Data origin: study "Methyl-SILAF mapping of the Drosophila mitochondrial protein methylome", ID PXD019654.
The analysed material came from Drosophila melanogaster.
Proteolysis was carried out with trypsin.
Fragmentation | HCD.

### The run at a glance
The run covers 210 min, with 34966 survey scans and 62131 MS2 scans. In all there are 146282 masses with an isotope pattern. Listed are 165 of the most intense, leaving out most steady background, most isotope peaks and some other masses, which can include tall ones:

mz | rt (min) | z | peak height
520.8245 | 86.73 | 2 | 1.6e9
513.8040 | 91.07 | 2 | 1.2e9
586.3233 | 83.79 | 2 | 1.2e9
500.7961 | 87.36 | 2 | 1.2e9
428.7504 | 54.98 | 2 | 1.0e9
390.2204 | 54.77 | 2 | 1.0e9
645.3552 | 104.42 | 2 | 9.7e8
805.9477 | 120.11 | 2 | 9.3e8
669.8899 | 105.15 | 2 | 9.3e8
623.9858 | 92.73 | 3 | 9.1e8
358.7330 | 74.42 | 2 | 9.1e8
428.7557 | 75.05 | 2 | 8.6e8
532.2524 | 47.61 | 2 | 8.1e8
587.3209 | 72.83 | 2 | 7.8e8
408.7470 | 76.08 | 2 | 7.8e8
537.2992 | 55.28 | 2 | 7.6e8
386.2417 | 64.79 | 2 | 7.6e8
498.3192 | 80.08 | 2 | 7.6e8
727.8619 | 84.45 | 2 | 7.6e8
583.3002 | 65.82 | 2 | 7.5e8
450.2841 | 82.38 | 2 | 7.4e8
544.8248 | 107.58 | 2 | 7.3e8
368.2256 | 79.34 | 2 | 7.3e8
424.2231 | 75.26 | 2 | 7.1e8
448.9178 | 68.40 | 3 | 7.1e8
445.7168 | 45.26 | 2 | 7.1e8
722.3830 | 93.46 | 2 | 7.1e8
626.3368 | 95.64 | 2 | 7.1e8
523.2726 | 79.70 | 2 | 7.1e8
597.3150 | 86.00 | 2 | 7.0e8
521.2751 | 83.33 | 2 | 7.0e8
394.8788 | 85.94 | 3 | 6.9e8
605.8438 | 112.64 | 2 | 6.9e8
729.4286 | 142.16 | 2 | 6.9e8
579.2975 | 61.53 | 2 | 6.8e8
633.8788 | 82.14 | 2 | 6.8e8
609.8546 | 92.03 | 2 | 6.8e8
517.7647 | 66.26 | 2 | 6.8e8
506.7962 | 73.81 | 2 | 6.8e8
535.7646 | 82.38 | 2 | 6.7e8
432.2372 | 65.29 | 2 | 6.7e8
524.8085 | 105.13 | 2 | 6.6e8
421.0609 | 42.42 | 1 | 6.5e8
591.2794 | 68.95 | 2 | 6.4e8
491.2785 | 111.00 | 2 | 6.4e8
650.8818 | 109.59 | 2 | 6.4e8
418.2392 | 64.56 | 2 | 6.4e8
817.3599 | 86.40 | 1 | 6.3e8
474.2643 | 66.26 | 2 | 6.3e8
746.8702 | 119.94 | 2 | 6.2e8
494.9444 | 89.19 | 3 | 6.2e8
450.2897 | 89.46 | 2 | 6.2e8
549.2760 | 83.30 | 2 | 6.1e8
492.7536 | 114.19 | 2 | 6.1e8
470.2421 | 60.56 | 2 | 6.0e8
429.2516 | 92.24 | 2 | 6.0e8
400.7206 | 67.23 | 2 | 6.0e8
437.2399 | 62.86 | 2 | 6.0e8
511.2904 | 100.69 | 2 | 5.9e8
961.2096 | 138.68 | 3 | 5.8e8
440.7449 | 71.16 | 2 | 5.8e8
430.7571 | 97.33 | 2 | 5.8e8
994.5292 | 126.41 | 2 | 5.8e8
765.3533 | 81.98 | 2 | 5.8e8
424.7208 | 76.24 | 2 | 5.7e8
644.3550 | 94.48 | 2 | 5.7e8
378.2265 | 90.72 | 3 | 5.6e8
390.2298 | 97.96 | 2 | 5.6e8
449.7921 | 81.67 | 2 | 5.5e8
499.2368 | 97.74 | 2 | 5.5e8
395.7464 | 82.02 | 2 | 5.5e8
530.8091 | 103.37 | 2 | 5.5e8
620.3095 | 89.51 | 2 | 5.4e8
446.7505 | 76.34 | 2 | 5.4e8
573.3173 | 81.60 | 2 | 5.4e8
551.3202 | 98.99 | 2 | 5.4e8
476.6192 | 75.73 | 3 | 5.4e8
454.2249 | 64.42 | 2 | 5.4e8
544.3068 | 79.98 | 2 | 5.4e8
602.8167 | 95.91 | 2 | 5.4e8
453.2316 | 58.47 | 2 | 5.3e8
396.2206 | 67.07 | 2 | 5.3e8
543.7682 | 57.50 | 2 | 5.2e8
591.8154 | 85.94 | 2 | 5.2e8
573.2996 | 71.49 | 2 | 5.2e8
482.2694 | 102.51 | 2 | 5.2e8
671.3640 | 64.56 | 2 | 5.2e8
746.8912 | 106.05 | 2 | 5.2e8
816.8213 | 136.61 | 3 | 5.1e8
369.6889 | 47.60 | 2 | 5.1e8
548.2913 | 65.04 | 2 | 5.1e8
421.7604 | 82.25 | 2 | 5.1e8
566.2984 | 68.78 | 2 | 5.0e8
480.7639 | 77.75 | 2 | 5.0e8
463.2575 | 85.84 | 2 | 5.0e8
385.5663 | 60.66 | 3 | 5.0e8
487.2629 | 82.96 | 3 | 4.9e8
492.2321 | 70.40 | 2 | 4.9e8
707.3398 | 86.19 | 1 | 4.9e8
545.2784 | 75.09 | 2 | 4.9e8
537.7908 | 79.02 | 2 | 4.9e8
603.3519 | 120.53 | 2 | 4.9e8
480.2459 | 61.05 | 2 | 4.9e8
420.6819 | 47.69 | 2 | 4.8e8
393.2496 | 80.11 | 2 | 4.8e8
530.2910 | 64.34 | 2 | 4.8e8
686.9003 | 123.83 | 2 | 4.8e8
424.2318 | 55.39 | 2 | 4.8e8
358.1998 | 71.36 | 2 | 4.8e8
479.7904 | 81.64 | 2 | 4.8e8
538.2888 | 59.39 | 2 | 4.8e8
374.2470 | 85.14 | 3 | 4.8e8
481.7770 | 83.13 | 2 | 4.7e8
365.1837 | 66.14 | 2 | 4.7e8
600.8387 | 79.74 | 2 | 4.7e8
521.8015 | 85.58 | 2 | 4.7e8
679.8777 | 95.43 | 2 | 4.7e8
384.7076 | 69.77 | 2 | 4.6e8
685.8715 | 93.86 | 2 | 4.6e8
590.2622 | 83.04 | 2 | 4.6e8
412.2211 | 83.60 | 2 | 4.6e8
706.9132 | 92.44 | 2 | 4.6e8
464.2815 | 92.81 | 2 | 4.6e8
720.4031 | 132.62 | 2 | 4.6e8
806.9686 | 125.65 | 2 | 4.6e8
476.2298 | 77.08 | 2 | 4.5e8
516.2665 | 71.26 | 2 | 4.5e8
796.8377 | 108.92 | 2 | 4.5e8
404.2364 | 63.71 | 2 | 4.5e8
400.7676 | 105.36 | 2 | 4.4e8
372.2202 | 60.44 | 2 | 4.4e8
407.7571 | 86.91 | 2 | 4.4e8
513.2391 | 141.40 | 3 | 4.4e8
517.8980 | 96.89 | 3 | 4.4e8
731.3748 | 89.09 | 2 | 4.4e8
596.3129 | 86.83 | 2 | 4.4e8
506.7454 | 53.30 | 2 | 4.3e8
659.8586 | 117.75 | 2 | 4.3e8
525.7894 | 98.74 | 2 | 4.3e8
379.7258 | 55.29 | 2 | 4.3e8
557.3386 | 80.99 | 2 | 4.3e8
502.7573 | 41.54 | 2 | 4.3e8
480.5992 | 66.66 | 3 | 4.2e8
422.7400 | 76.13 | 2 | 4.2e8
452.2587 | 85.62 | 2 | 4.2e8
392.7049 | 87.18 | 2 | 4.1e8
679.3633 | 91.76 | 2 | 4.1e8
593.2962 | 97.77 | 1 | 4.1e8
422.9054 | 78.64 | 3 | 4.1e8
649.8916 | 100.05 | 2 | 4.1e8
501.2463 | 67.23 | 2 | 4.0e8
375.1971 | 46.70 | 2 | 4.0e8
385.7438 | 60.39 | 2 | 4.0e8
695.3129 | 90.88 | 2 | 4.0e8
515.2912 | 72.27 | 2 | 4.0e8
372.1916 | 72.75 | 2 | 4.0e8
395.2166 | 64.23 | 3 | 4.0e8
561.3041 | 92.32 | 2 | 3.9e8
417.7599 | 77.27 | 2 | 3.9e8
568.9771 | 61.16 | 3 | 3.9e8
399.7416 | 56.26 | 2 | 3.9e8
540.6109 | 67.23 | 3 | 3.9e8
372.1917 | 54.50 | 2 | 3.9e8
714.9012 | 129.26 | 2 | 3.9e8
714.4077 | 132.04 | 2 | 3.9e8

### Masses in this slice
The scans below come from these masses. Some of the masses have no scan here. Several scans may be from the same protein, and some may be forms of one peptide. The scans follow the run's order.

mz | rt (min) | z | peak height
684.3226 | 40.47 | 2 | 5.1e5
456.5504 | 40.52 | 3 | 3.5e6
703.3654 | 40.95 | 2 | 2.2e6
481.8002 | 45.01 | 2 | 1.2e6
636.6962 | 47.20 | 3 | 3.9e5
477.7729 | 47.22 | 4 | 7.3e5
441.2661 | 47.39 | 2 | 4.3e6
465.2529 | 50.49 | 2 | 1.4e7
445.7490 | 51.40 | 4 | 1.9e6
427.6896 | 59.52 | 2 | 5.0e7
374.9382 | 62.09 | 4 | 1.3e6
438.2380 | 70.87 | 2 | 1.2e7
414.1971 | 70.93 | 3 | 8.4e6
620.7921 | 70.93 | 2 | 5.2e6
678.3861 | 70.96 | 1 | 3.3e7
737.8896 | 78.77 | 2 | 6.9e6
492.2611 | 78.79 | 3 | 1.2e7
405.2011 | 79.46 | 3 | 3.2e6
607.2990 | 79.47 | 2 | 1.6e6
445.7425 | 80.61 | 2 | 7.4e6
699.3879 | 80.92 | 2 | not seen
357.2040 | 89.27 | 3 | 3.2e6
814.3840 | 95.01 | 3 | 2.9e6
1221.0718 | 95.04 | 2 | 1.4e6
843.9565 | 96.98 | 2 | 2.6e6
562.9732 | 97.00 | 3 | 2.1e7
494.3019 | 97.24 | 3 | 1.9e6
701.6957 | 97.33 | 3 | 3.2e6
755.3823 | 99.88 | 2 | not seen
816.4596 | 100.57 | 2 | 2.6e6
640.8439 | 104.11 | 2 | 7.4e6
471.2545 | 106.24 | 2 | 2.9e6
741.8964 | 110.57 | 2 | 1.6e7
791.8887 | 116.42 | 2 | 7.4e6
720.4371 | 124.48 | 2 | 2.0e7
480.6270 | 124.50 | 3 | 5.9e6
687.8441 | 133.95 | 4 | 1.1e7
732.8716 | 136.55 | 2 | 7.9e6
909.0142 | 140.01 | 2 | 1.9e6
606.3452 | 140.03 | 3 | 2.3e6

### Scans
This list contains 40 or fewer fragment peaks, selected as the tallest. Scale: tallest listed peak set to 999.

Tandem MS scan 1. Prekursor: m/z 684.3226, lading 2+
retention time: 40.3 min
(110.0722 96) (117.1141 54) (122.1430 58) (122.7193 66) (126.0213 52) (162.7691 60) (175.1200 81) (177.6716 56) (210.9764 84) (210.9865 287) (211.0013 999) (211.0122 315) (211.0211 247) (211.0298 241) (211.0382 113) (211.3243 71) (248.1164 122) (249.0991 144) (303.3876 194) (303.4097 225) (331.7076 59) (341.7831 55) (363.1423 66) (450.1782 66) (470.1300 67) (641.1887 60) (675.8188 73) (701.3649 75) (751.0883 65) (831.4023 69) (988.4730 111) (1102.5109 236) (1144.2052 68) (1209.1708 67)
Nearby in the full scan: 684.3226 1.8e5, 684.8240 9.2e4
Possible identities:
  QHNSAESNPVER (prob. 0.90)
Protein: GH05406p (mRpS30, Q9VXP3)
Matched peaks: 175.1200 = y1, 701.3649 = y6, 988.4730 = y9, 1102.5109 = y10, 248.1164 = b2-H2O, 249.0991 = b2-NH3, 363.1423 = b3-NH3, 450.1782 = b4-NH3, 675.8188 = p-NH3^2, 110.0722 = Imm-H

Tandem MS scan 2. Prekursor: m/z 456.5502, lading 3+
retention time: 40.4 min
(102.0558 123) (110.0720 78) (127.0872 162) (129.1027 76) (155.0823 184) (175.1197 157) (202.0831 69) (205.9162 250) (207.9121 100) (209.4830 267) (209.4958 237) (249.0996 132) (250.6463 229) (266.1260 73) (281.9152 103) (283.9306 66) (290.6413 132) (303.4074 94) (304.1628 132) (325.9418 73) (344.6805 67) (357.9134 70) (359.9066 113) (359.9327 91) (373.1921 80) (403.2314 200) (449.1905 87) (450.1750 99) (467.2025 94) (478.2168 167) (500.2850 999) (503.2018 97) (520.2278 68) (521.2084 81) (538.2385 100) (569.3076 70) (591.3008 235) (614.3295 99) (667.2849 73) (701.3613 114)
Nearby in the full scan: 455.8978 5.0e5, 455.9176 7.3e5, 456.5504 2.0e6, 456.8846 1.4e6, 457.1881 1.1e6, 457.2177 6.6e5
Possible identities:
  QHNSAESNPVER (prob. 0.99)
Protein: GH05406p (mRpS30, Q9VXP3)
Matched peaks: 175.1197 = y1, 304.1628 = y2, 403.2314 = y3, 500.2850 = y4, 250.6463 = y4^2, 614.3295 = y5, 701.3613 = y6, 266.1260 = b2, 467.2025 = b4, 538.2385 = b5, 667.2849 = b6, 249.0996 = b2-NH3, 449.1905 = b4-H2O, 450.1750 = b4-NH3, 520.2278 = b5-H2O, 521.2084 = b5-NH3, 202.0831 = int. NS, 102.0558 = Imm-E, 110.0720 = Imm-H

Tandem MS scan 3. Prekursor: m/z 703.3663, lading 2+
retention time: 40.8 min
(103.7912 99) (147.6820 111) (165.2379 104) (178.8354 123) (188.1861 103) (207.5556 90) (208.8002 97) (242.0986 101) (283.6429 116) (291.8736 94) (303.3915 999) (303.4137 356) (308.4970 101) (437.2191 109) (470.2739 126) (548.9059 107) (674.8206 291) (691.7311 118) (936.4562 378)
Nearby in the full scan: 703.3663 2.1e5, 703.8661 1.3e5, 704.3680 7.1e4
Possible identities: no reliable match

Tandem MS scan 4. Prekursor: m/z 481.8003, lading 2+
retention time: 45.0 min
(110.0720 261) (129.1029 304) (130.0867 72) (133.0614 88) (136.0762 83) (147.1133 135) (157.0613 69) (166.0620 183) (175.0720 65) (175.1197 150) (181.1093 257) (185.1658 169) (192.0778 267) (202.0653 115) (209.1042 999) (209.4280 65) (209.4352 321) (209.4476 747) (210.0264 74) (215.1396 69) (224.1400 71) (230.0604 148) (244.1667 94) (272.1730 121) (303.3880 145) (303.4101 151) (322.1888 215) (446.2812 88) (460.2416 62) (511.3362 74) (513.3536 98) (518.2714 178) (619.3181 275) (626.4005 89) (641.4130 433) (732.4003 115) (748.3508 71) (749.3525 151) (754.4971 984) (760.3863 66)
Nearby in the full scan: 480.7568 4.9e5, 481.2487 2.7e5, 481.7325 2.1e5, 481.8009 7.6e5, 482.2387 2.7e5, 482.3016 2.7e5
Possible identities:
  AHLQIRPK (prob. 0.99)
Protein: GH05406p (mRpS30, Q9VXP3)
Matched peaks: 147.1133 = y1, 244.1667 = y2, 513.3536 = y4, 641.4130 = y5, 754.4971 = y6, 446.2812 = y7^2, 209.1042 = b2, 322.1888 = b3, 129.1029 = y1-H2O, 130.0867 = y1-NH3, 181.1093 = a2, 511.3362 = int. LQIR, 110.0720 = Imm-H

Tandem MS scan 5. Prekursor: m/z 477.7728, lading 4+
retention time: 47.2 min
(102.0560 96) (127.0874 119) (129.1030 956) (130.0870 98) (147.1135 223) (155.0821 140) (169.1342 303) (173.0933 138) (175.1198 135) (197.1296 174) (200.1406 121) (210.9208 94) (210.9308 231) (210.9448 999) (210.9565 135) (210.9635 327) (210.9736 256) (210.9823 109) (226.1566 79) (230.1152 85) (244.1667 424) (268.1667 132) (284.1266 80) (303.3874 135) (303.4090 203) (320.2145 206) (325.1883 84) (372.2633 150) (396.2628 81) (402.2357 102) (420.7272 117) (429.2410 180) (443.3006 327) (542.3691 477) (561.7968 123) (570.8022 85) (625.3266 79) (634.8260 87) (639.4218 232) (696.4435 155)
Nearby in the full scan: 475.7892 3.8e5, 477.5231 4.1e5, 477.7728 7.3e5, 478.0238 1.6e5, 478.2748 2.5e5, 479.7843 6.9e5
Possible identities:
  KEKPVQEEATAGPVAKPK picked at isotope +1 (prob. 0.90)
Protein: Proton-coupled zinc antiporter SLC30A9, mitochondrial (ZnT49B, A1Z936)
Matched peaks: 147.1135 = y1, 244.1667 = y2, 372.2633 = y3, 443.3006 = y4, 542.3691 = y5, 639.4218 = y6, 320.2145 = y6^2, 696.4435 = y7, 570.8022 = b10^2, 634.8260 = b12^2, 129.1030 = y1-H2O, 130.0870 = y1-NH3, 226.1566 = y2-H2O, 561.7968 = b10-H2O^2, 230.1152 = int. TAG, 268.1667 = int. PVA, 325.1883 = int. PVQ, 396.2628 = int. PVAK, 102.0560 = Imm-E

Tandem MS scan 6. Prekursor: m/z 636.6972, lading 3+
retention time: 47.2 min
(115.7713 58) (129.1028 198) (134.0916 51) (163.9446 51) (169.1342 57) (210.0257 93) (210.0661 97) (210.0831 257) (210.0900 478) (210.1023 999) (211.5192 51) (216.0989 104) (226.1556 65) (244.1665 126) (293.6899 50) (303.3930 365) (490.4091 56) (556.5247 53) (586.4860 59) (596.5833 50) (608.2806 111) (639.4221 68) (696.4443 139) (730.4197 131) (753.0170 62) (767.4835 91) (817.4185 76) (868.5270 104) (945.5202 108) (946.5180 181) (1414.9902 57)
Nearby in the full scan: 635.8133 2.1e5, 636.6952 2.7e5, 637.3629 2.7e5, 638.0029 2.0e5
Possible identities:
  KEKPVQEEATAGPVAKPK picked at isotope +1 (prob. 0.90)
Protein: Proton-coupled zinc antiporter SLC30A9, mitochondrial (ZnT49B, A1Z936)
Matched peaks: 244.1665 = y2, 639.4221 = y6, 696.4443 = y7, 767.4835 = y8, 868.5270 = y9, 129.1028 = y1-H2O, 226.1556 = y2-H2O

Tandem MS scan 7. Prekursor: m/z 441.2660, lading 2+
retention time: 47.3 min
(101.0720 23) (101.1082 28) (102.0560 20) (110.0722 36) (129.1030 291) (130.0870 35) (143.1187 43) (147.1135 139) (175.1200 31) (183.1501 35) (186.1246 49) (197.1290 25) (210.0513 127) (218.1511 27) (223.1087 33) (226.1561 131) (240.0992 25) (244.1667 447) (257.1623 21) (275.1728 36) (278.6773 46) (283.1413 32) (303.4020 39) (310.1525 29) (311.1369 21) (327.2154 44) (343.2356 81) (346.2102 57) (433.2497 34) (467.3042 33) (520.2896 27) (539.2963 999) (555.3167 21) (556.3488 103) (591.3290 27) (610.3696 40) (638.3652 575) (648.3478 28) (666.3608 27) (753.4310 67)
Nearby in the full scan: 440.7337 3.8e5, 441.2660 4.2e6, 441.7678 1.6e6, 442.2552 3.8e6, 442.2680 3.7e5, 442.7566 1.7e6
Possible identities:
  AVRPDVPK (prob. 0.99)
Protein: GH05406p (mRpS30, Q9VXP3)
Matched peaks: 147.1135 = y1, 244.1667 = y2, 343.2356 = y3, 555.3167 = y5, 327.2154 = b3, 539.2963 = b5, 638.3652 = b6, 129.1030 = y1-H2O, 130.0870 = y1-NH3, 226.1561 = y2-H2O, 143.1187 = a2, 610.3696 = a6, 197.1290 = int. VP, 101.1082 = Imm-K

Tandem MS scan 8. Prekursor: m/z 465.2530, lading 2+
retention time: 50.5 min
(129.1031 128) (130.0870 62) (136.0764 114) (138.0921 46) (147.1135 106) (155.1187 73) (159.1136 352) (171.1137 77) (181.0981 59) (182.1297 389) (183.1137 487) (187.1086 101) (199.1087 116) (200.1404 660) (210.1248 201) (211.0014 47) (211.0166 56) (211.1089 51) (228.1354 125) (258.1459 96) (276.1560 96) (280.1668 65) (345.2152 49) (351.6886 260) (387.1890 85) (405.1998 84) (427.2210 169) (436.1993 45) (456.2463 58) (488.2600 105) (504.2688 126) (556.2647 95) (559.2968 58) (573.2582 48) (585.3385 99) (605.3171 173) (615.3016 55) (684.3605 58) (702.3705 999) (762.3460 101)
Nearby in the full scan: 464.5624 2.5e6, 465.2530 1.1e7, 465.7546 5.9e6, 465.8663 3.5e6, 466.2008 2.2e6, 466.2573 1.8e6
Possible identities:
  QVPTVEEK (prob. 0.99)
Protein: GH05406p (mRpS30, Q9VXP3)
Matched peaks: 147.1135 = y1, 276.1560 = y2, 405.1998 = y3, 504.2688 = y4, 605.3171 = y5, 702.3705 = y6, 351.6886 = y6^2, 228.1354 = b2, 129.1031 = y1-H2O, 130.0870 = y1-NH3, 258.1459 = y2-H2O, 387.1890 = y3-H2O, 684.3605 = y6-H2O, 210.1248 = b2-H2O, 211.1089 = b2-NH3, 200.1404 = a2, 456.2463 = p-H2O^2, 171.1137 = int. PT-CO, 181.0981 = int. PT-H2O, 199.1087 = int. PT, 427.2210 = int. PTVE, 556.2647 = int. PTVEE

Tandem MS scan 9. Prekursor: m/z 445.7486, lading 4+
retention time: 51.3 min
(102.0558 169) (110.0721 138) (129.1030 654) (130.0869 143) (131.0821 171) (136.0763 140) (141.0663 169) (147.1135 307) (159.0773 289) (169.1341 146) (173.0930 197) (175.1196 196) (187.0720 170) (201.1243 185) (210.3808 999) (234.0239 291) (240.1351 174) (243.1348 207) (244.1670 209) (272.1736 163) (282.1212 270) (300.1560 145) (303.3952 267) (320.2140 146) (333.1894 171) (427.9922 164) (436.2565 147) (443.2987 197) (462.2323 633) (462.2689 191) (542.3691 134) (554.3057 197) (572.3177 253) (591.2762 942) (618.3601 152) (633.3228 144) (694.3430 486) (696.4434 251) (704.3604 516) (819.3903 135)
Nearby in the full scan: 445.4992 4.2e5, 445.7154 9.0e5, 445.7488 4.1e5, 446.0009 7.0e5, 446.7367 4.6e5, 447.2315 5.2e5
Possible identities:
  EKPVQEEATAGPVAKPK picked at isotope +1 (prob. 0.85)
Protein: Proton-coupled zinc antiporter SLC30A9, mitochondrial (ZnT49B, A1Z936)
Matched peaks: 147.1135 = y1, 244.1670 = y2, 443.2987 = y4, 542.3691 = y5, 320.2140 = y6^2, 696.4434 = y7, 704.3604 = b14^2, 129.1030 = y1-H2O, 130.0869 = y1-NH3, 240.1351 = b2-H2O, 436.2565 = b4-H2O, 694.3430 = b6-NH3, 102.0558 = a1

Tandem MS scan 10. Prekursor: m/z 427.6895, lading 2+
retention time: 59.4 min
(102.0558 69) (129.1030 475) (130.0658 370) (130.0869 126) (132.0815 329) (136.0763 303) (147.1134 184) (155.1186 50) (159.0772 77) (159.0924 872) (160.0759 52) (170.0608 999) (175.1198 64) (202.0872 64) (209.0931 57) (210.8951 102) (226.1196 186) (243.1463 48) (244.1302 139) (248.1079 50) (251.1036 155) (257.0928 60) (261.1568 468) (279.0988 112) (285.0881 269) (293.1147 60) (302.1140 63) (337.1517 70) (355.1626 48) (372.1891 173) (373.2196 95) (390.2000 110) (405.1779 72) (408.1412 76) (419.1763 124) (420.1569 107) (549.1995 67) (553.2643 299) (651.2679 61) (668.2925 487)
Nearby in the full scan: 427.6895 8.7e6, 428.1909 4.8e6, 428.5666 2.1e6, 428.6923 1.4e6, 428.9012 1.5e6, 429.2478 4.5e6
Possible identities:
  TAC(cam)SSSNK (prob. 0.60)
Protein: Histone-lysine N-methyltransferase ash1 (ash1, Q9VW15), if the peptide is right
Matched peaks: 147.1134 = y1, 261.1568 = y2, 420.1569 = b4, 129.1030 = y1-H2O, 130.0869 = y1-NH3, 243.1463 = y2-H2O, 244.1302 = y2-NH3, 419.1763 = p-NH3^2

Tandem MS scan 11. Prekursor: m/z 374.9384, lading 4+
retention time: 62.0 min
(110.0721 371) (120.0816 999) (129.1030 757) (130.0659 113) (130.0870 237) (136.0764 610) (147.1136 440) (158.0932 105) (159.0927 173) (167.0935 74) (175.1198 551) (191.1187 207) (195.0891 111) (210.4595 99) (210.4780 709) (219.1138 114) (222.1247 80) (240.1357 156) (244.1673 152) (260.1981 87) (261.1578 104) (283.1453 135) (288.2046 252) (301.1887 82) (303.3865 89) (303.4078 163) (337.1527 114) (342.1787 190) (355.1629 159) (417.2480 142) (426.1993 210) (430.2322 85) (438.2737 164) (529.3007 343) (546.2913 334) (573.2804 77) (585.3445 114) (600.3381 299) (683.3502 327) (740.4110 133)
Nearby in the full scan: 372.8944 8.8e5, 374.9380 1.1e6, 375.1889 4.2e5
Possible identities:
  QKDAANWHEEIR (prob. 0.90)
Protein: GH05406p (mRpS30, Q9VXP3)
Matched peaks: 175.1198 = y1, 288.2046 = y2, 417.2480 = y3, 546.2913 = y4, 683.3502 = y5, 342.1787 = y5^2, 158.0932 = y1-NH3, 240.1357 = b2-NH3, 120.0816 = b2-H2O^2, 355.1629 = b3-NH3, 426.1993 = b4-NH3, 110.0721 = Imm-H, 159.0927 = Imm-W

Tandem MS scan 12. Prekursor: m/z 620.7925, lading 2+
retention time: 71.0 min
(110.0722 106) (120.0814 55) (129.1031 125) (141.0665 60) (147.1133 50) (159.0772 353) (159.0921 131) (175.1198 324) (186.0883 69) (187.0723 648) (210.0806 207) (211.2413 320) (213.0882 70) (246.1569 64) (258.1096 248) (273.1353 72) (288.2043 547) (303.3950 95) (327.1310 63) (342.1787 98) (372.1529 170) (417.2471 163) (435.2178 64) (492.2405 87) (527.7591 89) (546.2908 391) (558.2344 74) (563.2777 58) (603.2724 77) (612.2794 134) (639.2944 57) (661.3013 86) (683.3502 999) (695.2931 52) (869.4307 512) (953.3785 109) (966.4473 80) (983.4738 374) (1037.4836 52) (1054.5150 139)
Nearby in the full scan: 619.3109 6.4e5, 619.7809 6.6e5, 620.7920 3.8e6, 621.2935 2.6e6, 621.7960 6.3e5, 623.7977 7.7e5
Relative to scan 11, the neutral mass is about 256.15 Da lighter. Recurring here: scan 11's y1, y2, y3, y4, y5 and y5^2.
Possible identities:
  DAANWHEEIR (prob. 0.99)
Protein: GH05406p (mRpS30, Q9VXP3)
Matched peaks: 175.1198 = y1, 288.2043 = y2, 417.2471 = y3, 546.2908 = y4, 683.3502 = y5, 342.1787 = y5^2, 869.4307 = y6, 435.2178 = y6^2, 983.4738 = y7, 492.2405 = y7^2, 1054.5150 = y8, 527.7591 = y8^2, 563.2777 = y9^2, 187.0723 = b2, 258.1096 = b3, 372.1529 = b4, 558.2344 = b5, 695.2931 = b6, 953.3785 = b8, 966.4473 = y7-NH3, 1037.4836 = y8-NH3, 159.0772 = a2, 612.2794 = p-NH3^2, 186.0883 = int. AN, 110.0722 = Imm-H, 159.0921 = Imm-W

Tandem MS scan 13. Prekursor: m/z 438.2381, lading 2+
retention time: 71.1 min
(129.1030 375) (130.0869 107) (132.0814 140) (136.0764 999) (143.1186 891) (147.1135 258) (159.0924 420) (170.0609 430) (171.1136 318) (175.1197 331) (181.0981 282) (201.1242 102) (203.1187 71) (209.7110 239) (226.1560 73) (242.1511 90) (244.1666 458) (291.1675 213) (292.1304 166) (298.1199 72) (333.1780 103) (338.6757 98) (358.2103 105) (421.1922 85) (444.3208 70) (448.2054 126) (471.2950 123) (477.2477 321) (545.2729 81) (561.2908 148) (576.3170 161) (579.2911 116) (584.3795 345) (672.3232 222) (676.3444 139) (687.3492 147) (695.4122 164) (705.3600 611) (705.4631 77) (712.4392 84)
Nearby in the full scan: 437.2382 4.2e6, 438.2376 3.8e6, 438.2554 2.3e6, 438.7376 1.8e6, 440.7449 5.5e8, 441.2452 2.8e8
Possible identities:
  AVEVWGSK (prob. 0.99)
Protein: Proton-coupled zinc antiporter SLC30A9, mitochondrial (ZnT49B, A1Z936)
Matched peaks: 147.1135 = y1, 291.1675 = y3, 477.2477 = y4, 576.3170 = y5, 705.3600 = y6, 171.1136 = b2, 129.1030 = y1-H2O, 130.0869 = y1-NH3, 687.3492 = y6-H2O, 143.1186 = a2, 159.0924 = Imm-W
Probably mixed in: YQILNPK, charge 2, m/z 438.26; its peaks: 244.1666 = y2, 292.1304 = b2, 358.2103 = y3, 471.2950 = y4, 584.3795 = y5, 712.4392 = y6

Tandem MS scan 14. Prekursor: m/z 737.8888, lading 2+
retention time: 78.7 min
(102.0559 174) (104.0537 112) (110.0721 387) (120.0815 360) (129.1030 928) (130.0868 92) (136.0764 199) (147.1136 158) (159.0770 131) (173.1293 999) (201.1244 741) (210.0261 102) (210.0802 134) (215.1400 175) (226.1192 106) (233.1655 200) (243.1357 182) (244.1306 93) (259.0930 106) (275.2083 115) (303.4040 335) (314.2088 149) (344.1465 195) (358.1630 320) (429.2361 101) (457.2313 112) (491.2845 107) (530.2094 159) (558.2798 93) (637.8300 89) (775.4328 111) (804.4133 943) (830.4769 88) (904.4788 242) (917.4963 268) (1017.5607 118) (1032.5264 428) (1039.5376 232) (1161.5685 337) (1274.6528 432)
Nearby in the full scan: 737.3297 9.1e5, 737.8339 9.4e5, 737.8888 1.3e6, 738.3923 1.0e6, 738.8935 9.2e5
Possible identities:
  TVLEDLPSETDKK (prob. 0.99)
Protein: GH05406p (mRpS30, Q9VXP3)
Matched peaks: 147.1136 = y1, 275.2083 = y2, 491.2845 = y4, 804.4133 = y7, 917.4963 = y8, 1032.5264 = y9, 1161.5685 = y10, 1274.6528 = y11, 637.8300 = y11^2, 201.1244 = b2, 314.2088 = b3, 558.2798 = b5, 129.1030 = y1-H2O, 130.0868 = y1-NH3, 173.1293 = a2, 215.1400 = int. LE-CO, 243.1357 = int. LE, 244.1306 = int. DK, 358.1630 = int. LED, 457.2313 = int. VLED, 530.2094 = int. PSETD, 102.0559 = Imm-E

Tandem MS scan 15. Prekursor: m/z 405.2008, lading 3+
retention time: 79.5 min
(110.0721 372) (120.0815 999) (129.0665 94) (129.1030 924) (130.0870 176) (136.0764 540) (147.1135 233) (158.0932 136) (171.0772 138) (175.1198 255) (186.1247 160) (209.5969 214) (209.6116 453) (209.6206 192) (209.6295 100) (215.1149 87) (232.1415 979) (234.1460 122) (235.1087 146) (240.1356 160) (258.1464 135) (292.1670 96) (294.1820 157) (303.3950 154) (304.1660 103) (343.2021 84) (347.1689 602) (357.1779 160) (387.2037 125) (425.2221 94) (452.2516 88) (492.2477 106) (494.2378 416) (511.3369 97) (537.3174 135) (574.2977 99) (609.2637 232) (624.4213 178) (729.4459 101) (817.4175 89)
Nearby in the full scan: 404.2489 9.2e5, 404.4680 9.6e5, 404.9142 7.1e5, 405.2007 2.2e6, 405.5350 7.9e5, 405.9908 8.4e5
Possible identities:
  YKAELDFDGR (prob. 0.98)
Protein: Proton-coupled zinc antiporter SLC30A9, mitochondrial (ZnT49B, A1Z936)
Matched peaks: 175.1198 = y1, 232.1415 = y2, 347.1689 = y3, 494.2378 = y4, 609.2637 = y5, 292.1670 = b2, 492.2477 = b4, 158.0932 = y1-NH3, 215.1149 = y2-NH3, 120.0815 = Imm-F, 136.0764 = Imm-Y

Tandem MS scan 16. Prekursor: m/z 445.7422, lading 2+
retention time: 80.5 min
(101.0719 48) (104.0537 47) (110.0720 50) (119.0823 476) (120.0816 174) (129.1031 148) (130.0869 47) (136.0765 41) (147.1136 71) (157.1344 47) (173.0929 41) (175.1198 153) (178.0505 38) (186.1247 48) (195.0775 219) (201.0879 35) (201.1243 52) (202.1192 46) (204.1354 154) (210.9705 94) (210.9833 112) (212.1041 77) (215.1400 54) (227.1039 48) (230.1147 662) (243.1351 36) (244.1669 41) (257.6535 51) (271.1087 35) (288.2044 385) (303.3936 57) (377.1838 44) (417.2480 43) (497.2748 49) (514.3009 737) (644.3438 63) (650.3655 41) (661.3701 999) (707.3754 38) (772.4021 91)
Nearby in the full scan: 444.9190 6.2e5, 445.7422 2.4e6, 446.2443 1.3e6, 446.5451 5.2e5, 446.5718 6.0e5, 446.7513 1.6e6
Possible identities:
  TQFPEIR (prob. 0.99)
Protein: Proton-coupled zinc antiporter SLC30A9, mitochondrial (ZnT49B, A1Z936)
Matched peaks: 175.1198 = y1, 288.2044 = y2, 417.2480 = y3, 514.3009 = y4, 257.6535 = y4^2, 661.3701 = y5, 230.1147 = b2, 377.1838 = b3, 497.2748 = y4-NH3, 644.3438 = y5-NH3, 772.4021 = y6-NH3, 212.1041 = b2-H2O, 202.1192 = a2, 215.1400 = int. EI-CO, 227.1039 = int. PE, 243.1351 = int. EI, 101.0719 = Imm-Q, 120.0816 = Imm-F

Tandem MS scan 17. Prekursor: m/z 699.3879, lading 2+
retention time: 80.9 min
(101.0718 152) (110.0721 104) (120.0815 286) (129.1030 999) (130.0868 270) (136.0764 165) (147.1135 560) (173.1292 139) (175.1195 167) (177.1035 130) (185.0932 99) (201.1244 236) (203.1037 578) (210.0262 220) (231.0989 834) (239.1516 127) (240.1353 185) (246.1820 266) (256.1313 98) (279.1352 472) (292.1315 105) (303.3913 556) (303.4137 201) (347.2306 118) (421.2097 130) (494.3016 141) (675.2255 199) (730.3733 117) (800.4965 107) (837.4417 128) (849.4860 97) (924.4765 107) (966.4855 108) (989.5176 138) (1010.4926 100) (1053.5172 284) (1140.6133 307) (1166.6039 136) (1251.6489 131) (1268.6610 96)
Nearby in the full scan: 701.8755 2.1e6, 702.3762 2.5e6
Possible identities:
  KQYQQNLFTVK picked at isotope +1 (prob. 0.99)
Protein: Proton-coupled zinc antiporter SLC30A9, mitochondrial (ZnT49B, A1Z936)
Matched peaks: 147.1135 = y1, 246.1820 = y2, 347.2306 = y3, 494.3016 = y4, 849.4860 = y7, 1140.6133 = y9, 1268.6610 = y10, 129.1030 = y1-H2O, 130.0868 = y1-NH3, 1251.6489 = y10-NH3, 239.1516 = b2-H2O, 240.1353 = b2-NH3, 101.0718 = Imm-Q, 120.0815 = Imm-F, 136.0764 = Imm-Y

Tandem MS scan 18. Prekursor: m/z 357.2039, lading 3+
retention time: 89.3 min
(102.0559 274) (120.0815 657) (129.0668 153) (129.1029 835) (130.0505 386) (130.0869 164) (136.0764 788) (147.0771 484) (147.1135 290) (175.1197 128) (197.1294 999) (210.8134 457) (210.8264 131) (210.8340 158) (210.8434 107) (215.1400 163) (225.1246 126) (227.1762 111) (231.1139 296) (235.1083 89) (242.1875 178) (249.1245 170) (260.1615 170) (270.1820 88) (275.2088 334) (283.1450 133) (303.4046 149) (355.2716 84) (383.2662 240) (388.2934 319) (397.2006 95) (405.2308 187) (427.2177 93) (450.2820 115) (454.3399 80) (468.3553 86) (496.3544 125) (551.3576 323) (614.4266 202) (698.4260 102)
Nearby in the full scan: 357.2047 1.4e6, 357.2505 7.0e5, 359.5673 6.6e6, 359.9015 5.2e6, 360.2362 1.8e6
Possible identities:
  ELEFYLKK (prob. 0.99)
Protein: Small ribosomal subunit protein eS8 (RpS8, Q8MLY8)
Matched peaks: 147.1135 = y1, 275.2088 = y2, 388.2934 = y3, 551.3576 = y4, 698.4260 = y5, 129.1029 = y1-H2O, 130.0869 = y1-NH3, 405.2308 = y6-H2O^2, 225.1246 = b2-H2O, 102.0559 = a1, 215.1400 = a2, 120.0815 = Imm-F, 136.0764 = Imm-Y

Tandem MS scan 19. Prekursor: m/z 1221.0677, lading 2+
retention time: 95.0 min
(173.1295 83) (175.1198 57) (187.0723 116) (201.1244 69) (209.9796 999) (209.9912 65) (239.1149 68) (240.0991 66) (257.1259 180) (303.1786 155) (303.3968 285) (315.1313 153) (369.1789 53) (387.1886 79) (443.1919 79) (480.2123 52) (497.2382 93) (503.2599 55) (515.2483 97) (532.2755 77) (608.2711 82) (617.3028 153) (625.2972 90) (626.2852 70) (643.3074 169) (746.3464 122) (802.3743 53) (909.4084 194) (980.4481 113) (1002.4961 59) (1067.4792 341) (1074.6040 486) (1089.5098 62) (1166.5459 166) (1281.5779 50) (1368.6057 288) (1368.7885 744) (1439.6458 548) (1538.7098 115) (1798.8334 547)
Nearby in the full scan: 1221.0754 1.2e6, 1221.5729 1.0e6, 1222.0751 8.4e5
Possible identities:
  SIGEQQPYVASDVSAYENAEQR (prob. 0.99)
Protein: GH05406p (mRpS30, Q9VXP3)
Matched peaks: 175.1198 = y1, 303.1786 = y2, 503.2599 = y4, 617.3028 = y5, 746.3464 = y6, 909.4084 = y7, 980.4481 = y8, 1067.4792 = y9, 1166.5459 = y10, 1281.5779 = y11, 1368.6057 = y12, 1439.6458 = y13, 1538.7098 = y14, 1798.8334 = y16, 201.1244 = b2, 387.1886 = b4, 515.2483 = b5, 643.3074 = b6, 1002.4961 = b9, 369.1789 = b4-H2O, 497.2382 = b5-H2O, 625.2972 = b6-H2O, 626.2852 = b6-NH3, 173.1295 = a2, 187.0723 = int. GE, 257.1259 = int. QQ, 315.1313 = int. GEQ, 443.1919 = int. GEQQ

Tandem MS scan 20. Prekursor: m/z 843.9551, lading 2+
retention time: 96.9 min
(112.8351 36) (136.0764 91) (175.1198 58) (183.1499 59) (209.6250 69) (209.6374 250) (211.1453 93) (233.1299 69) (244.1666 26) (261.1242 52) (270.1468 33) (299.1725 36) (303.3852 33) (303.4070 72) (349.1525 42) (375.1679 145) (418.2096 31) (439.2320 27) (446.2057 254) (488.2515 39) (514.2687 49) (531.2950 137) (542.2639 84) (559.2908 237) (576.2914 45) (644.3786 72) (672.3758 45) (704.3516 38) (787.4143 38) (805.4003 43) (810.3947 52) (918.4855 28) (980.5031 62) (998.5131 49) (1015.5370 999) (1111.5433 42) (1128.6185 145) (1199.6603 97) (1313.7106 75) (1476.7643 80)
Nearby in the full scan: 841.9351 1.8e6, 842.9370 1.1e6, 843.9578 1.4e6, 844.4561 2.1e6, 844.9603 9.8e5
Possible identities:
  IPYNALPLTQHYTR (prob. 0.99)
Protein: GH05406p (mRpS30, Q9VXP3)
Matched peaks: 175.1198 = y1, 439.2320 = y3, 576.2914 = y4, 704.3516 = y5, 805.4003 = y6, 918.4855 = y7, 1015.5370 = y8, 1128.6185 = y9, 1199.6603 = y10, 1313.7106 = y11, 1476.7643 = y12, 787.4143 = y13^2, 211.1453 = b2, 488.2515 = b4, 559.2908 = b5, 672.3758 = b6, 998.5131 = y8-NH3, 542.2639 = b5-NH3, 183.1499 = a2, 531.2950 = a5, 644.3786 = a6, 233.1299 = int. PY-CO, 261.1242 = int. PY, 299.1725 = int. NAL, 349.1525 = int. YNA, 375.1679 = int. PYN, 446.2057 = int. PYNA, 136.0764 = Imm-Y

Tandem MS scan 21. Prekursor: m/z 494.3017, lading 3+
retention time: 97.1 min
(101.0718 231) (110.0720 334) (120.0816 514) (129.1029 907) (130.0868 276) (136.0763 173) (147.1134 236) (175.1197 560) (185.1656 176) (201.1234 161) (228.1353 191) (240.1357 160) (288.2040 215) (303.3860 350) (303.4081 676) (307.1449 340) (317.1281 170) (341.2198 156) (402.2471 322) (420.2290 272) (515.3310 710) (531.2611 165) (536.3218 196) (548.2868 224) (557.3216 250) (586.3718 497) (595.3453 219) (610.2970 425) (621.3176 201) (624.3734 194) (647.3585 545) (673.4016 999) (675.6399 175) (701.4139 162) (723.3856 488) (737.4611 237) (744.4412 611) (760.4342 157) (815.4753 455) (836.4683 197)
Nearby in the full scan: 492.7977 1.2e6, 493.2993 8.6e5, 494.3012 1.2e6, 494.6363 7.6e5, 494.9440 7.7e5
Possible identities:
  VKEPVLAASAINLR (prob. 0.99)
Protein: Proton-coupled zinc antiporter SLC30A9, mitochondrial (ZnT49B, A1Z936)
Matched peaks: 175.1197 = y1, 288.2040 = y2, 402.2471 = y3, 515.3310 = y4, 586.3718 = y5, 673.4016 = y6, 744.4412 = y7, 815.4753 = y8, 737.4611 = b7, 341.2198 = int. INL

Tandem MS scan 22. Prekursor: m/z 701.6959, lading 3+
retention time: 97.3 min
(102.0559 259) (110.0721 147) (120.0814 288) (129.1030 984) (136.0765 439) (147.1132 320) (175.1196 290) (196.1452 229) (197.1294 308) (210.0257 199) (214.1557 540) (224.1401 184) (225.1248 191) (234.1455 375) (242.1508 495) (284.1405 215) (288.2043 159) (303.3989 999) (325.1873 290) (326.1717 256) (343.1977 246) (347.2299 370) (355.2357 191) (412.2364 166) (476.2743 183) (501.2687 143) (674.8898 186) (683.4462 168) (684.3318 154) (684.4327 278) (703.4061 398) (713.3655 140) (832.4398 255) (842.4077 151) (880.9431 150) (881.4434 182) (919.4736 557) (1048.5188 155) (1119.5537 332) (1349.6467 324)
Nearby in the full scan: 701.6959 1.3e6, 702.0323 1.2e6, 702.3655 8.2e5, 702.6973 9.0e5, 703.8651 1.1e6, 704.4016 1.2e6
Possible identities:
  QLTPWKTEAESENLELSK (prob. 0.99)
Protein: GH05406p (mRpS30, Q9VXP3)
Matched peaks: 147.1132 = y1, 234.1455 = y2, 347.2299 = y3, 476.2743 = y4, 703.4061 = y6, 832.4398 = y7, 919.4736 = y8, 1048.5188 = y9, 1119.5537 = y10, 1349.6467 = y12, 880.9431 = y15^2, 242.1508 = b2, 343.1977 = b3, 129.1030 = y1-H2O, 224.1401 = b2-H2O, 225.1248 = b2-NH3, 325.1873 = b3-H2O, 326.1717 = b3-NH3, 214.1557 = a2, 284.1405 = int. PW, 412.2364 = int. PWK, 713.3655 = int. PWKTEA, 102.0559 = Imm-E, 881.4434 = y15^2 M+1

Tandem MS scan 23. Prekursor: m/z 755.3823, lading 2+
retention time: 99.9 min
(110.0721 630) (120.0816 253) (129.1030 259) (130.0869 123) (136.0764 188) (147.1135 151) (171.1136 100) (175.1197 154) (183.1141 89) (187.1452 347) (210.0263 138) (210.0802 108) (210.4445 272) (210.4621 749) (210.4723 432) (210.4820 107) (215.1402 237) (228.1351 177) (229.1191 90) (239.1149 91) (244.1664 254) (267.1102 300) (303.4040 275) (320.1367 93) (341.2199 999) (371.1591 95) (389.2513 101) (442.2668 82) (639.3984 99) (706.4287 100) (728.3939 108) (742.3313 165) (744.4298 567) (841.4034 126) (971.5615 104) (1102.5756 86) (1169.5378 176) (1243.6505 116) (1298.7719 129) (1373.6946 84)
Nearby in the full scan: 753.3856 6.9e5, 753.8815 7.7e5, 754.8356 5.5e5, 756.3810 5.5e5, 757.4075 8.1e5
Possible identities:
  HEAFWAVGGVDPPK (prob. 0.90)
Protein: GH05406p (mRpS30, Q9VXP3)
Matched peaks: 147.1135 = y1, 244.1664 = y2, 341.2199 = y3, 1243.6505 = y12, 267.1102 = b2, 742.3313 = b6, 841.4034 = b7, 1169.5378 = b11, 129.1030 = y1-H2O, 130.0869 = y1-NH3, 320.1367 = b3-H2O, 239.1149 = a2, 228.1351 = int. AVG, 110.0721 = Imm-H, 120.0816 = Imm-F

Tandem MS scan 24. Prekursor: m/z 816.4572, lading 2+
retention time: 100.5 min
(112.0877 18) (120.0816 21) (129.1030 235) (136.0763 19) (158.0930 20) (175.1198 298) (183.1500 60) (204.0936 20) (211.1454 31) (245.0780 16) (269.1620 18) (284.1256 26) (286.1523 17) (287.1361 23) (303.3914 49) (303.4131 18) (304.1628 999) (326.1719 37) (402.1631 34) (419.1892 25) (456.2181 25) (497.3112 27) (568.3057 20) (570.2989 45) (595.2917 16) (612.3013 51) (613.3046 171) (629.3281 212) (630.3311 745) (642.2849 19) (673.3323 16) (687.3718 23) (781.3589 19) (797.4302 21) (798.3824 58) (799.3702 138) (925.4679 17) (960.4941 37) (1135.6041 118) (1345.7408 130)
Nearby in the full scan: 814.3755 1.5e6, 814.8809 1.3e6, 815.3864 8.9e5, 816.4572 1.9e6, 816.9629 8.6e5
Possible identities:
  GTKPLPLYAEISASGK (prob. 0.60)
Protein: GH05406p (mRpS30, Q9VXP3), if the peptide is right
Matched peaks: 925.4679 = y9, 1135.6041 = y11, 568.3057 = y11^2, 1345.7408 = y13, 497.3112 = b5, 129.1030 = y1-H2O, 269.1620 = b3-H2O, 136.0763 = Imm-Y

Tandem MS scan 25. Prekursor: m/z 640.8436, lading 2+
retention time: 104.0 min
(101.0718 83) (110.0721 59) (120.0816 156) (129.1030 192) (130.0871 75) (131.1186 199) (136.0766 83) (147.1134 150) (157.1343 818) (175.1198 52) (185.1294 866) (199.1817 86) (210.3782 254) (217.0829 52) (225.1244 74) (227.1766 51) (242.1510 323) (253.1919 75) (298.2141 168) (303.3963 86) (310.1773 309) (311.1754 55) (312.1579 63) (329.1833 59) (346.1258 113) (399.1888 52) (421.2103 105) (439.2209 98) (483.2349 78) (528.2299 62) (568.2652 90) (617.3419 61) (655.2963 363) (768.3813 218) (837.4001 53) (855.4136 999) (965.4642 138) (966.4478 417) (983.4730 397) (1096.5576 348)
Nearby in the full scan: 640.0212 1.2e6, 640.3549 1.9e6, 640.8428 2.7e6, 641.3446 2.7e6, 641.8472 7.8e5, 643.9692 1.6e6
Possible identities:
  ALLQSLSEEYK (prob. 0.99)
Protein: GH05406p (mRpS30, Q9VXP3)
Matched peaks: 147.1134 = y1, 310.1773 = y2, 439.2209 = y3, 568.2652 = y4, 655.2963 = y5, 768.3813 = y6, 855.4136 = y7, 983.4730 = y8, 1096.5576 = y9, 185.1294 = b2, 298.2141 = b3, 129.1030 = y1-H2O, 130.0871 = y1-NH3, 421.2103 = y3-H2O, 837.4001 = y7-H2O, 965.4642 = y8-H2O, 966.4478 = y8-NH3, 483.2349 = y8-H2O^2, 157.1343 = a2, 199.1817 = int. LL-CO, 217.0829 = int. SE, 227.1766 = int. LL, 242.1510 = int. LQ, 311.1754 = int. LQS-H2O, 329.1833 = int. LQS, 346.1258 = int. SEE, 101.0718 = Imm-Q, 136.0766 = Imm-Y

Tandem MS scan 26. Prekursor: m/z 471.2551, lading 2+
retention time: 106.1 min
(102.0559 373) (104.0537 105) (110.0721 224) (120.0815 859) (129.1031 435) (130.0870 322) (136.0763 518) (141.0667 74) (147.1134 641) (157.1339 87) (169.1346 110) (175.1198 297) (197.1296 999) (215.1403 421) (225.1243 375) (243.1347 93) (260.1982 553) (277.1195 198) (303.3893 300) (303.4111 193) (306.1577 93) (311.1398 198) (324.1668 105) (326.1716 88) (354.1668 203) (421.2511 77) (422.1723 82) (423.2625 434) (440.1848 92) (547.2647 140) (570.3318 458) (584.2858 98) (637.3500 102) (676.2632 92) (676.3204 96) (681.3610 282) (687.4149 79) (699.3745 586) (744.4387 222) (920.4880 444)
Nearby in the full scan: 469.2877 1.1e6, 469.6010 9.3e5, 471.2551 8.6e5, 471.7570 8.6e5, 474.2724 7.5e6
Against scan 18, this peptide measures about 128.09 Da lighter. Shared peaks include that scan's y1. Moved by the same mass: that scan's y3 to 260.1982 (y2 here), y4 to 423.2625 (y3 here), y5 to 570.3318 (y4 here).
Possible identities:
  ELEFYLK (prob. 0.99)
Protein: Small ribosomal subunit protein eS8 (RpS8, Q8MLY8)
Matched peaks: 147.1134 = y1, 260.1982 = y2, 423.2625 = y3, 570.3318 = y4, 699.3745 = y5, 243.1347 = b2, 129.1031 = y1-H2O, 130.0870 = y1-NH3, 681.3610 = y5-H2O, 225.1243 = b2-H2O, 354.1668 = b3-H2O, 102.0559 = a1, 215.1403 = a2, 277.1195 = int. EF, 311.1398 = int. FY, 422.1723 = int. EFY-H2O, 440.1848 = int. EFY, 120.0815 = Imm-F, 136.0763 = Imm-Y

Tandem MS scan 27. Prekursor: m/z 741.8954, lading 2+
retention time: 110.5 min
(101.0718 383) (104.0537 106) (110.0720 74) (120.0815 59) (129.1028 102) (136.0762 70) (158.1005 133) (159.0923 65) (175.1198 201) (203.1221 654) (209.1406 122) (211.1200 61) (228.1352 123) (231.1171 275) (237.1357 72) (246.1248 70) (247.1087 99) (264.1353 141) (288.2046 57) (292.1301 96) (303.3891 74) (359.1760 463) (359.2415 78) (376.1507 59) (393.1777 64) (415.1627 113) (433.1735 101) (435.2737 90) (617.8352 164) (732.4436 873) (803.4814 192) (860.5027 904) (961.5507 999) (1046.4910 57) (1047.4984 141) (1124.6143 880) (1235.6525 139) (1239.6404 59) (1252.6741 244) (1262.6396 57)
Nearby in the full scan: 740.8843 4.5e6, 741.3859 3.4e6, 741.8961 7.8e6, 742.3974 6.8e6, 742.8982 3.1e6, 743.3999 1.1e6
Possible identities:
  MVQYTGAPYLALR (prob. 0.99)
Protein: GH05406p (mRpS30, Q9VXP3)
Matched peaks: 175.1198 = y1, 288.2046 = y2, 359.2415 = y3, 732.4436 = y6, 803.4814 = y7, 860.5027 = y8, 961.5507 = y9, 1124.6143 = y10, 1252.6741 = y11, 231.1171 = b2, 359.1760 = b3, 1235.6525 = y11-NH3, 617.8352 = y11-H2O^2, 203.1221 = a2, 228.1352 = int. VQ, 264.1353 = int. QY-CO, 292.1301 = int. QY, 393.1777 = int. QYT, 101.0718 = Imm-Q, 104.0537 = Imm-M, 136.0762 = Imm-Y

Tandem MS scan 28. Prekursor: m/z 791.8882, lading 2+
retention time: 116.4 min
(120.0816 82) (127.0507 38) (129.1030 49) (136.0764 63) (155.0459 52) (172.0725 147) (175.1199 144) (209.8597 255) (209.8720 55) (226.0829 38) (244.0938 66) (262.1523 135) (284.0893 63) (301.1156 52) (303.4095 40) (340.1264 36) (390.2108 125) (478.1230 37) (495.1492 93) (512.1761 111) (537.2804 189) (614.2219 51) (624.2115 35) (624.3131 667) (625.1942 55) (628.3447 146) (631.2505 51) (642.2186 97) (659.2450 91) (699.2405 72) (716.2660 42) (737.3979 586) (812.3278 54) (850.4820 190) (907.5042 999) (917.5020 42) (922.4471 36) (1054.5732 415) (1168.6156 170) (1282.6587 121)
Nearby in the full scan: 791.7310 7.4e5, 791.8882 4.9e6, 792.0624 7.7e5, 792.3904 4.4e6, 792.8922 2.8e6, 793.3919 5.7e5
Possible identities:
  GNENNFGLLSFQSR (prob. 0.99)
Protein: GH05406p (mRpS30, Q9VXP3)
Matched peaks: 175.1199 = y1, 262.1523 = y2, 390.2108 = y3, 537.2804 = y4, 624.3131 = y5, 737.3979 = y6, 850.4820 = y7, 907.5042 = y8, 1054.5732 = y9, 1168.6156 = y10, 1282.6587 = y11, 172.0725 = b2, 301.1156 = b3, 155.0459 = b2-NH3, 284.0893 = b3-NH3, 512.1761 = b5-NH3, 659.2450 = b6-NH3, 716.2660 = b7-NH3, 226.0829 = int. NE-H2O, 244.0938 = int. NE, 120.0816 = Imm-F

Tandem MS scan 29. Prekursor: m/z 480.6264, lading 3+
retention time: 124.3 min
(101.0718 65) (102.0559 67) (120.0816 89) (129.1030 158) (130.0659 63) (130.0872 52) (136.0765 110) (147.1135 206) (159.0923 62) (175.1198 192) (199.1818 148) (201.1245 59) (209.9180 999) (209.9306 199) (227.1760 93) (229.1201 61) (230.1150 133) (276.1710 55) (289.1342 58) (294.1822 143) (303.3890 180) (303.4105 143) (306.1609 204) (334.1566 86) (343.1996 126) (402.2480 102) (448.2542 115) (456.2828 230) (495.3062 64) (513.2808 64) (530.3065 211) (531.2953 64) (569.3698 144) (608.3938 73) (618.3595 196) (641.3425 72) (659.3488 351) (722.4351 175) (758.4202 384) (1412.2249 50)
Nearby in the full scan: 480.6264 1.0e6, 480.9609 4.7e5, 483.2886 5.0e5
Possible identities:
  ILTQIIVEQLNR (prob. 0.99)
Protein: GH05406p (mRpS30, Q9VXP3)
Matched peaks: 175.1198 = y1, 402.2480 = y3, 530.3065 = y4, 659.3488 = y5, 758.4202 = y6, 227.1760 = b2, 456.2828 = b4, 569.3698 = b5, 513.2808 = y4-NH3, 641.3425 = y5-H2O, 199.1818 = a2, 343.1996 = int. LTQ, 101.0718 = Imm-Q, 102.0559 = Imm-E

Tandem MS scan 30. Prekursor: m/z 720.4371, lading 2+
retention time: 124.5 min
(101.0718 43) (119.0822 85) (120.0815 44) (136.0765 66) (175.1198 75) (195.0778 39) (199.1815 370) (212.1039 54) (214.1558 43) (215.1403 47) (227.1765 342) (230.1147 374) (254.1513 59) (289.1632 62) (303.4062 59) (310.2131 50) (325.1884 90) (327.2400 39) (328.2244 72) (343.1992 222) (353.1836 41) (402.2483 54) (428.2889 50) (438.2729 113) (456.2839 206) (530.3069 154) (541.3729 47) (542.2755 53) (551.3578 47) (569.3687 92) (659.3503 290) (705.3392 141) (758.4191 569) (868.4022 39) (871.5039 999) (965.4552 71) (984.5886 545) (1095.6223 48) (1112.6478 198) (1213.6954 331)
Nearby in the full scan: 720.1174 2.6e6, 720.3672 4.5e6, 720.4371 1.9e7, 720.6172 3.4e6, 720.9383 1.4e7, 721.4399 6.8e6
The same neutral mass as scan 29, in a different charge state and at about the same time. Shared peaks include scan 29's b2, b4, b5, y1, y3, y4, y5 and y6.
Possible identities:
  ILTQIIVEQLNR (prob. 0.99)
Protein: GH05406p (mRpS30, Q9VXP3)
Matched peaks: 175.1198 = y1, 289.1632 = y2, 402.2483 = y3, 530.3069 = y4, 659.3503 = y5, 758.4191 = y6, 871.5039 = y7, 984.5886 = y8, 1112.6478 = y9, 1213.6954 = y10, 227.1765 = b2, 328.2244 = b3, 456.2839 = b4, 569.3687 = b5, 1095.6223 = y9-NH3, 310.2131 = b3-H2O, 438.2729 = b4-H2O, 551.3578 = b5-H2O, 199.1815 = a2, 428.2889 = a4, 541.3729 = a5, 212.1039 = int. TQ-H2O, 215.1403 = int. LT, 230.1147 = int. TQ, 325.1884 = int. LTQ-H2O, 343.1992 = int. LTQ, 101.0718 = Imm-Q

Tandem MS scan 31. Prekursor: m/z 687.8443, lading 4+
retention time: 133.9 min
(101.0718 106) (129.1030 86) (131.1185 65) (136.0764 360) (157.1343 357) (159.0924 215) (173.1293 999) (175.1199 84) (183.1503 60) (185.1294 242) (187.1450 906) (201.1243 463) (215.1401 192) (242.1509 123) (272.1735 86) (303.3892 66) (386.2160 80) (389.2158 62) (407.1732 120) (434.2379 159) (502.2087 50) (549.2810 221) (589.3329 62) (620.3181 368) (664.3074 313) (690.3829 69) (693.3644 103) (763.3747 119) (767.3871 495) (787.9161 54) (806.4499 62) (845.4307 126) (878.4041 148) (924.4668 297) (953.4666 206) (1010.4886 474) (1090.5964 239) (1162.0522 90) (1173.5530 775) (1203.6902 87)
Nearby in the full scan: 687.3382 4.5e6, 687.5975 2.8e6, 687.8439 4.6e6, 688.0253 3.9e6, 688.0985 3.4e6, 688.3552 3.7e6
Possible identities:
  ALLQSLSEEYKHLDELDVDYNPR picked at isotope +1 (prob. 0.50)
  ALLQ(deam)SLSEEYKHLDELDVDYNPR (prob. 0.40)
The extra dalton could be deamidation or an isotope peak.
Protein: GH05406p (mRpS30, Q9VXP3)
Matched peaks for the first candidate: 175.1199 = y1, 272.1735 = y2, 386.2160 = y3, 549.2810 = y4, 664.3074 = y5, 763.3747 = y6, 878.4041 = y7, 185.1294 = b2, 157.1343 = a2, 101.0718 = Imm-Q, 136.0764 = Imm-Y

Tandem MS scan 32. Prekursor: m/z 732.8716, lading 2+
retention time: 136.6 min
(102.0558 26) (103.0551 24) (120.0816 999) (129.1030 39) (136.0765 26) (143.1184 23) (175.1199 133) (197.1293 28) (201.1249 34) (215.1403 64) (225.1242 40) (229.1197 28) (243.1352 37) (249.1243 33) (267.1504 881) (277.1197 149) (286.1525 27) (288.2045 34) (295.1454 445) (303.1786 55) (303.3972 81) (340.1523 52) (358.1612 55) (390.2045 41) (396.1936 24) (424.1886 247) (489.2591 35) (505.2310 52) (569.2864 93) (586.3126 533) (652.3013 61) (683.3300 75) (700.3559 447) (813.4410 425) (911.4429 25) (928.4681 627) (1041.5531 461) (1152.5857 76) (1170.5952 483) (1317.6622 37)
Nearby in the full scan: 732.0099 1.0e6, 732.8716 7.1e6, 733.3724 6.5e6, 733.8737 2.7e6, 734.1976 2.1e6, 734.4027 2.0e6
Possible identities:
  FFELDINPWQR (prob. 0.99)
Protein: GH05406p (mRpS30, Q9VXP3)
Matched peaks: 175.1199 = y1, 303.1786 = y2, 489.2591 = y3, 586.3126 = y4, 700.3559 = y5, 813.4410 = y6, 928.4681 = y7, 1041.5531 = y8, 1170.5952 = y9, 1317.6622 = y10, 295.1454 = b2, 424.1886 = b3, 652.3013 = b5, 286.1525 = y2-NH3, 569.2864 = y4-NH3, 683.3300 = y5-NH3, 911.4429 = y7-NH3, 1152.5857 = y9-H2O, 267.1504 = a2, 396.1936 = a3, 201.1249 = int. LD-CO, 215.1403 = int. EL-CO, 225.1242 = int. EL-H2O, 229.1197 = int. LD, 243.1352 = int. EL, 249.1243 = int. FE-CO, 277.1197 = int. FE, 340.1523 = int. ELD-H2O, 358.1612 = int. ELD, 390.2045 = int. FEL, 505.2310 = int. FELD, 102.0558 = Imm-E, 120.0816 = Imm-F

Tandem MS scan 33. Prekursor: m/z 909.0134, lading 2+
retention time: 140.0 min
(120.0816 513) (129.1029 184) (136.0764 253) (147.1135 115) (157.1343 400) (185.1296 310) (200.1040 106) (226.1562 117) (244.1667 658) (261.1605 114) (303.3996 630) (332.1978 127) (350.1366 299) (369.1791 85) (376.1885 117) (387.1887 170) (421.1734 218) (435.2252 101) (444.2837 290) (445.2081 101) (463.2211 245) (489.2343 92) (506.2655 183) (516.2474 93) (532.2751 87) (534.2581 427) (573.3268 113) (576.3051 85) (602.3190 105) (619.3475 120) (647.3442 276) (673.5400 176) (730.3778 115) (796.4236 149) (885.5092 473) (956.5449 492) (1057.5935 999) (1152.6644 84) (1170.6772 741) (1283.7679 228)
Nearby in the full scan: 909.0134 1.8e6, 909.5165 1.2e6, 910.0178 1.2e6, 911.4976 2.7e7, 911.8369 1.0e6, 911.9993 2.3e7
Possible identities:
  AISDFLLTAAQLESLPK (prob. 0.99)
Protein: Proton-coupled zinc antiporter SLC30A9, mitochondrial (ZnT49B, A1Z936)
Matched peaks: 147.1135 = y1, 244.1667 = y2, 444.2837 = y4, 573.3268 = y5, 885.5092 = y8, 956.5449 = y9, 1057.5935 = y10, 1170.6772 = y11, 1283.7679 = y12, 185.1296 = b2, 387.1887 = b4, 534.2581 = b5, 647.3442 = b6, 129.1029 = y1-H2O, 226.1562 = y2-H2O, 1152.6644 = y11-H2O, 369.1791 = b4-H2O, 516.2474 = b5-H2O, 157.1343 = a2, 506.2655 = a5, 619.3475 = a6, 200.1040 = int. AQ, 261.1605 = int. FL, 350.1366 = int. SDF, 376.1885 = int. DFL, 463.2211 = int. ISDF, 120.0816 = Imm-F

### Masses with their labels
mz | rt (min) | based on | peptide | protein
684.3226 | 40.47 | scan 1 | QHNSAESNPVER | mRpS30
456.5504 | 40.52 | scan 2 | QHNSAESNPVER | mRpS30
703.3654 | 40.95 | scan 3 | unknown | -
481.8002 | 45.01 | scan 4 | AHLQIRPK | mRpS30
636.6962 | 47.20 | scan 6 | KEKPVQEEATAGPVAKPK picked at isotope +1 | ZnT49B
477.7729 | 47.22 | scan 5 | KEKPVQEEATAGPVAKPK picked at isotope +1 | ZnT49B
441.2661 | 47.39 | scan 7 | AVRPDVPK | mRpS30
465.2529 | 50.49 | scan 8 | QVPTVEEK | mRpS30
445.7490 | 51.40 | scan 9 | EKPVQEEATAGPVAKPK picked at isotope +1 | ZnT49B
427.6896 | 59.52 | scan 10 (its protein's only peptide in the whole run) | TAC(cam)SSSNK (uncertain) | ash1, if the peptide is right (rests on one peptide)
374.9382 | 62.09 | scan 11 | QKDAANWHEEIR | mRpS30
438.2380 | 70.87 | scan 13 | AVEVWGSK | ZnT49B
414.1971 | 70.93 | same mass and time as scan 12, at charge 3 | DAANWHEEIR | mRpS30
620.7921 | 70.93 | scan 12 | DAANWHEEIR | mRpS30
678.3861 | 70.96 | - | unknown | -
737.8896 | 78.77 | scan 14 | TVLEDLPSETDKK | mRpS30
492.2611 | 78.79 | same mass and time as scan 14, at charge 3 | TVLEDLPSETDKK | mRpS30
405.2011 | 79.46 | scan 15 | YKAELDFDGR | ZnT49B
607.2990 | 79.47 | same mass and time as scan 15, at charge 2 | YKAELDFDGR | ZnT49B
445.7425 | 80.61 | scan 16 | TQFPEIR | ZnT49B
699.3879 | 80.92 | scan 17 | KQYQQNLFTVK picked at isotope +1 | ZnT49B
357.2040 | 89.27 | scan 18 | ELEFYLKK | RpS8
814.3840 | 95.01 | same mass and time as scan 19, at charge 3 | SIGEQQPYVASDVSAYENAEQR | mRpS30
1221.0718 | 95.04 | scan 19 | SIGEQQPYVASDVSAYENAEQR | mRpS30
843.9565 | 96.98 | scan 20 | IPYNALPLTQHYTR | mRpS30
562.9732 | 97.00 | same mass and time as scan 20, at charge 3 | IPYNALPLTQHYTR | mRpS30
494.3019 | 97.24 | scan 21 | VKEPVLAASAINLR | ZnT49B
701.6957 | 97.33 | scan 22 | QLTPWKTEAESENLELSK | mRpS30
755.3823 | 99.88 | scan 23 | HEAFWAVGGVDPPK | mRpS30
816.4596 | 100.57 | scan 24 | GTKPLPLYAEISASGK (uncertain) | mRpS30, if the peptide is right
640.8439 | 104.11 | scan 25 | ALLQSLSEEYK | mRpS30
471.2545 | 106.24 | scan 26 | ELEFYLK | RpS8
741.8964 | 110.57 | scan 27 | MVQYTGAPYLALR | mRpS30
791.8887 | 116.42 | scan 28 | GNENNFGLLSFQSR | mRpS30
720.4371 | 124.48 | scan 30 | ILTQIIVEQLNR | mRpS30
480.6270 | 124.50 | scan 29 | ILTQIIVEQLNR | mRpS30
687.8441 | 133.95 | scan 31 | ALLQSLSEEYKHLDELDVDYNPR picked at isotope +1 (uncertain) | mRpS30
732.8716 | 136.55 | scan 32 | FFELDINPWQR | mRpS30
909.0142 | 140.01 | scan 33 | AISDFLLTAAQLESLPK | ZnT49B
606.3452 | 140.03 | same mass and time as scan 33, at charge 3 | AISDFLLTAAQLESLPK | ZnT49B

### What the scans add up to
- Scans 1, 2, 4, 7, 8, 11, 12, 14, 19, 20, 22, 23, 25, 27, 28, 29, 30, 31 and 32: 17 peptides of GH05406p (mRpS30, Q9VXP3). These scans cover residues 48-67, 89-115, 158-169, 172-220, 243-255, 259-276, 307-328, 450-471, 516-526 and 539-546 of its 557 residues. Scan 24 may belong here too.
- Scans 5, 6, 9, 13, 15, 16, 17, 21 and 33: 8 peptides of Proton-coupled zinc antiporter SLC30A9, mitochondrial (ZnT49B, A1Z936). These scans cover residues 66-83, 124-137, 223-239, 264-271, 286-296, 577-586 and 642-648 of its 655 residues.
- Scans 18 and 26: 2 peptides of Small ribosomal subunit protein eS8 (RpS8, Q8MLY8). These scans cover residues 196-203 of its 208 residues.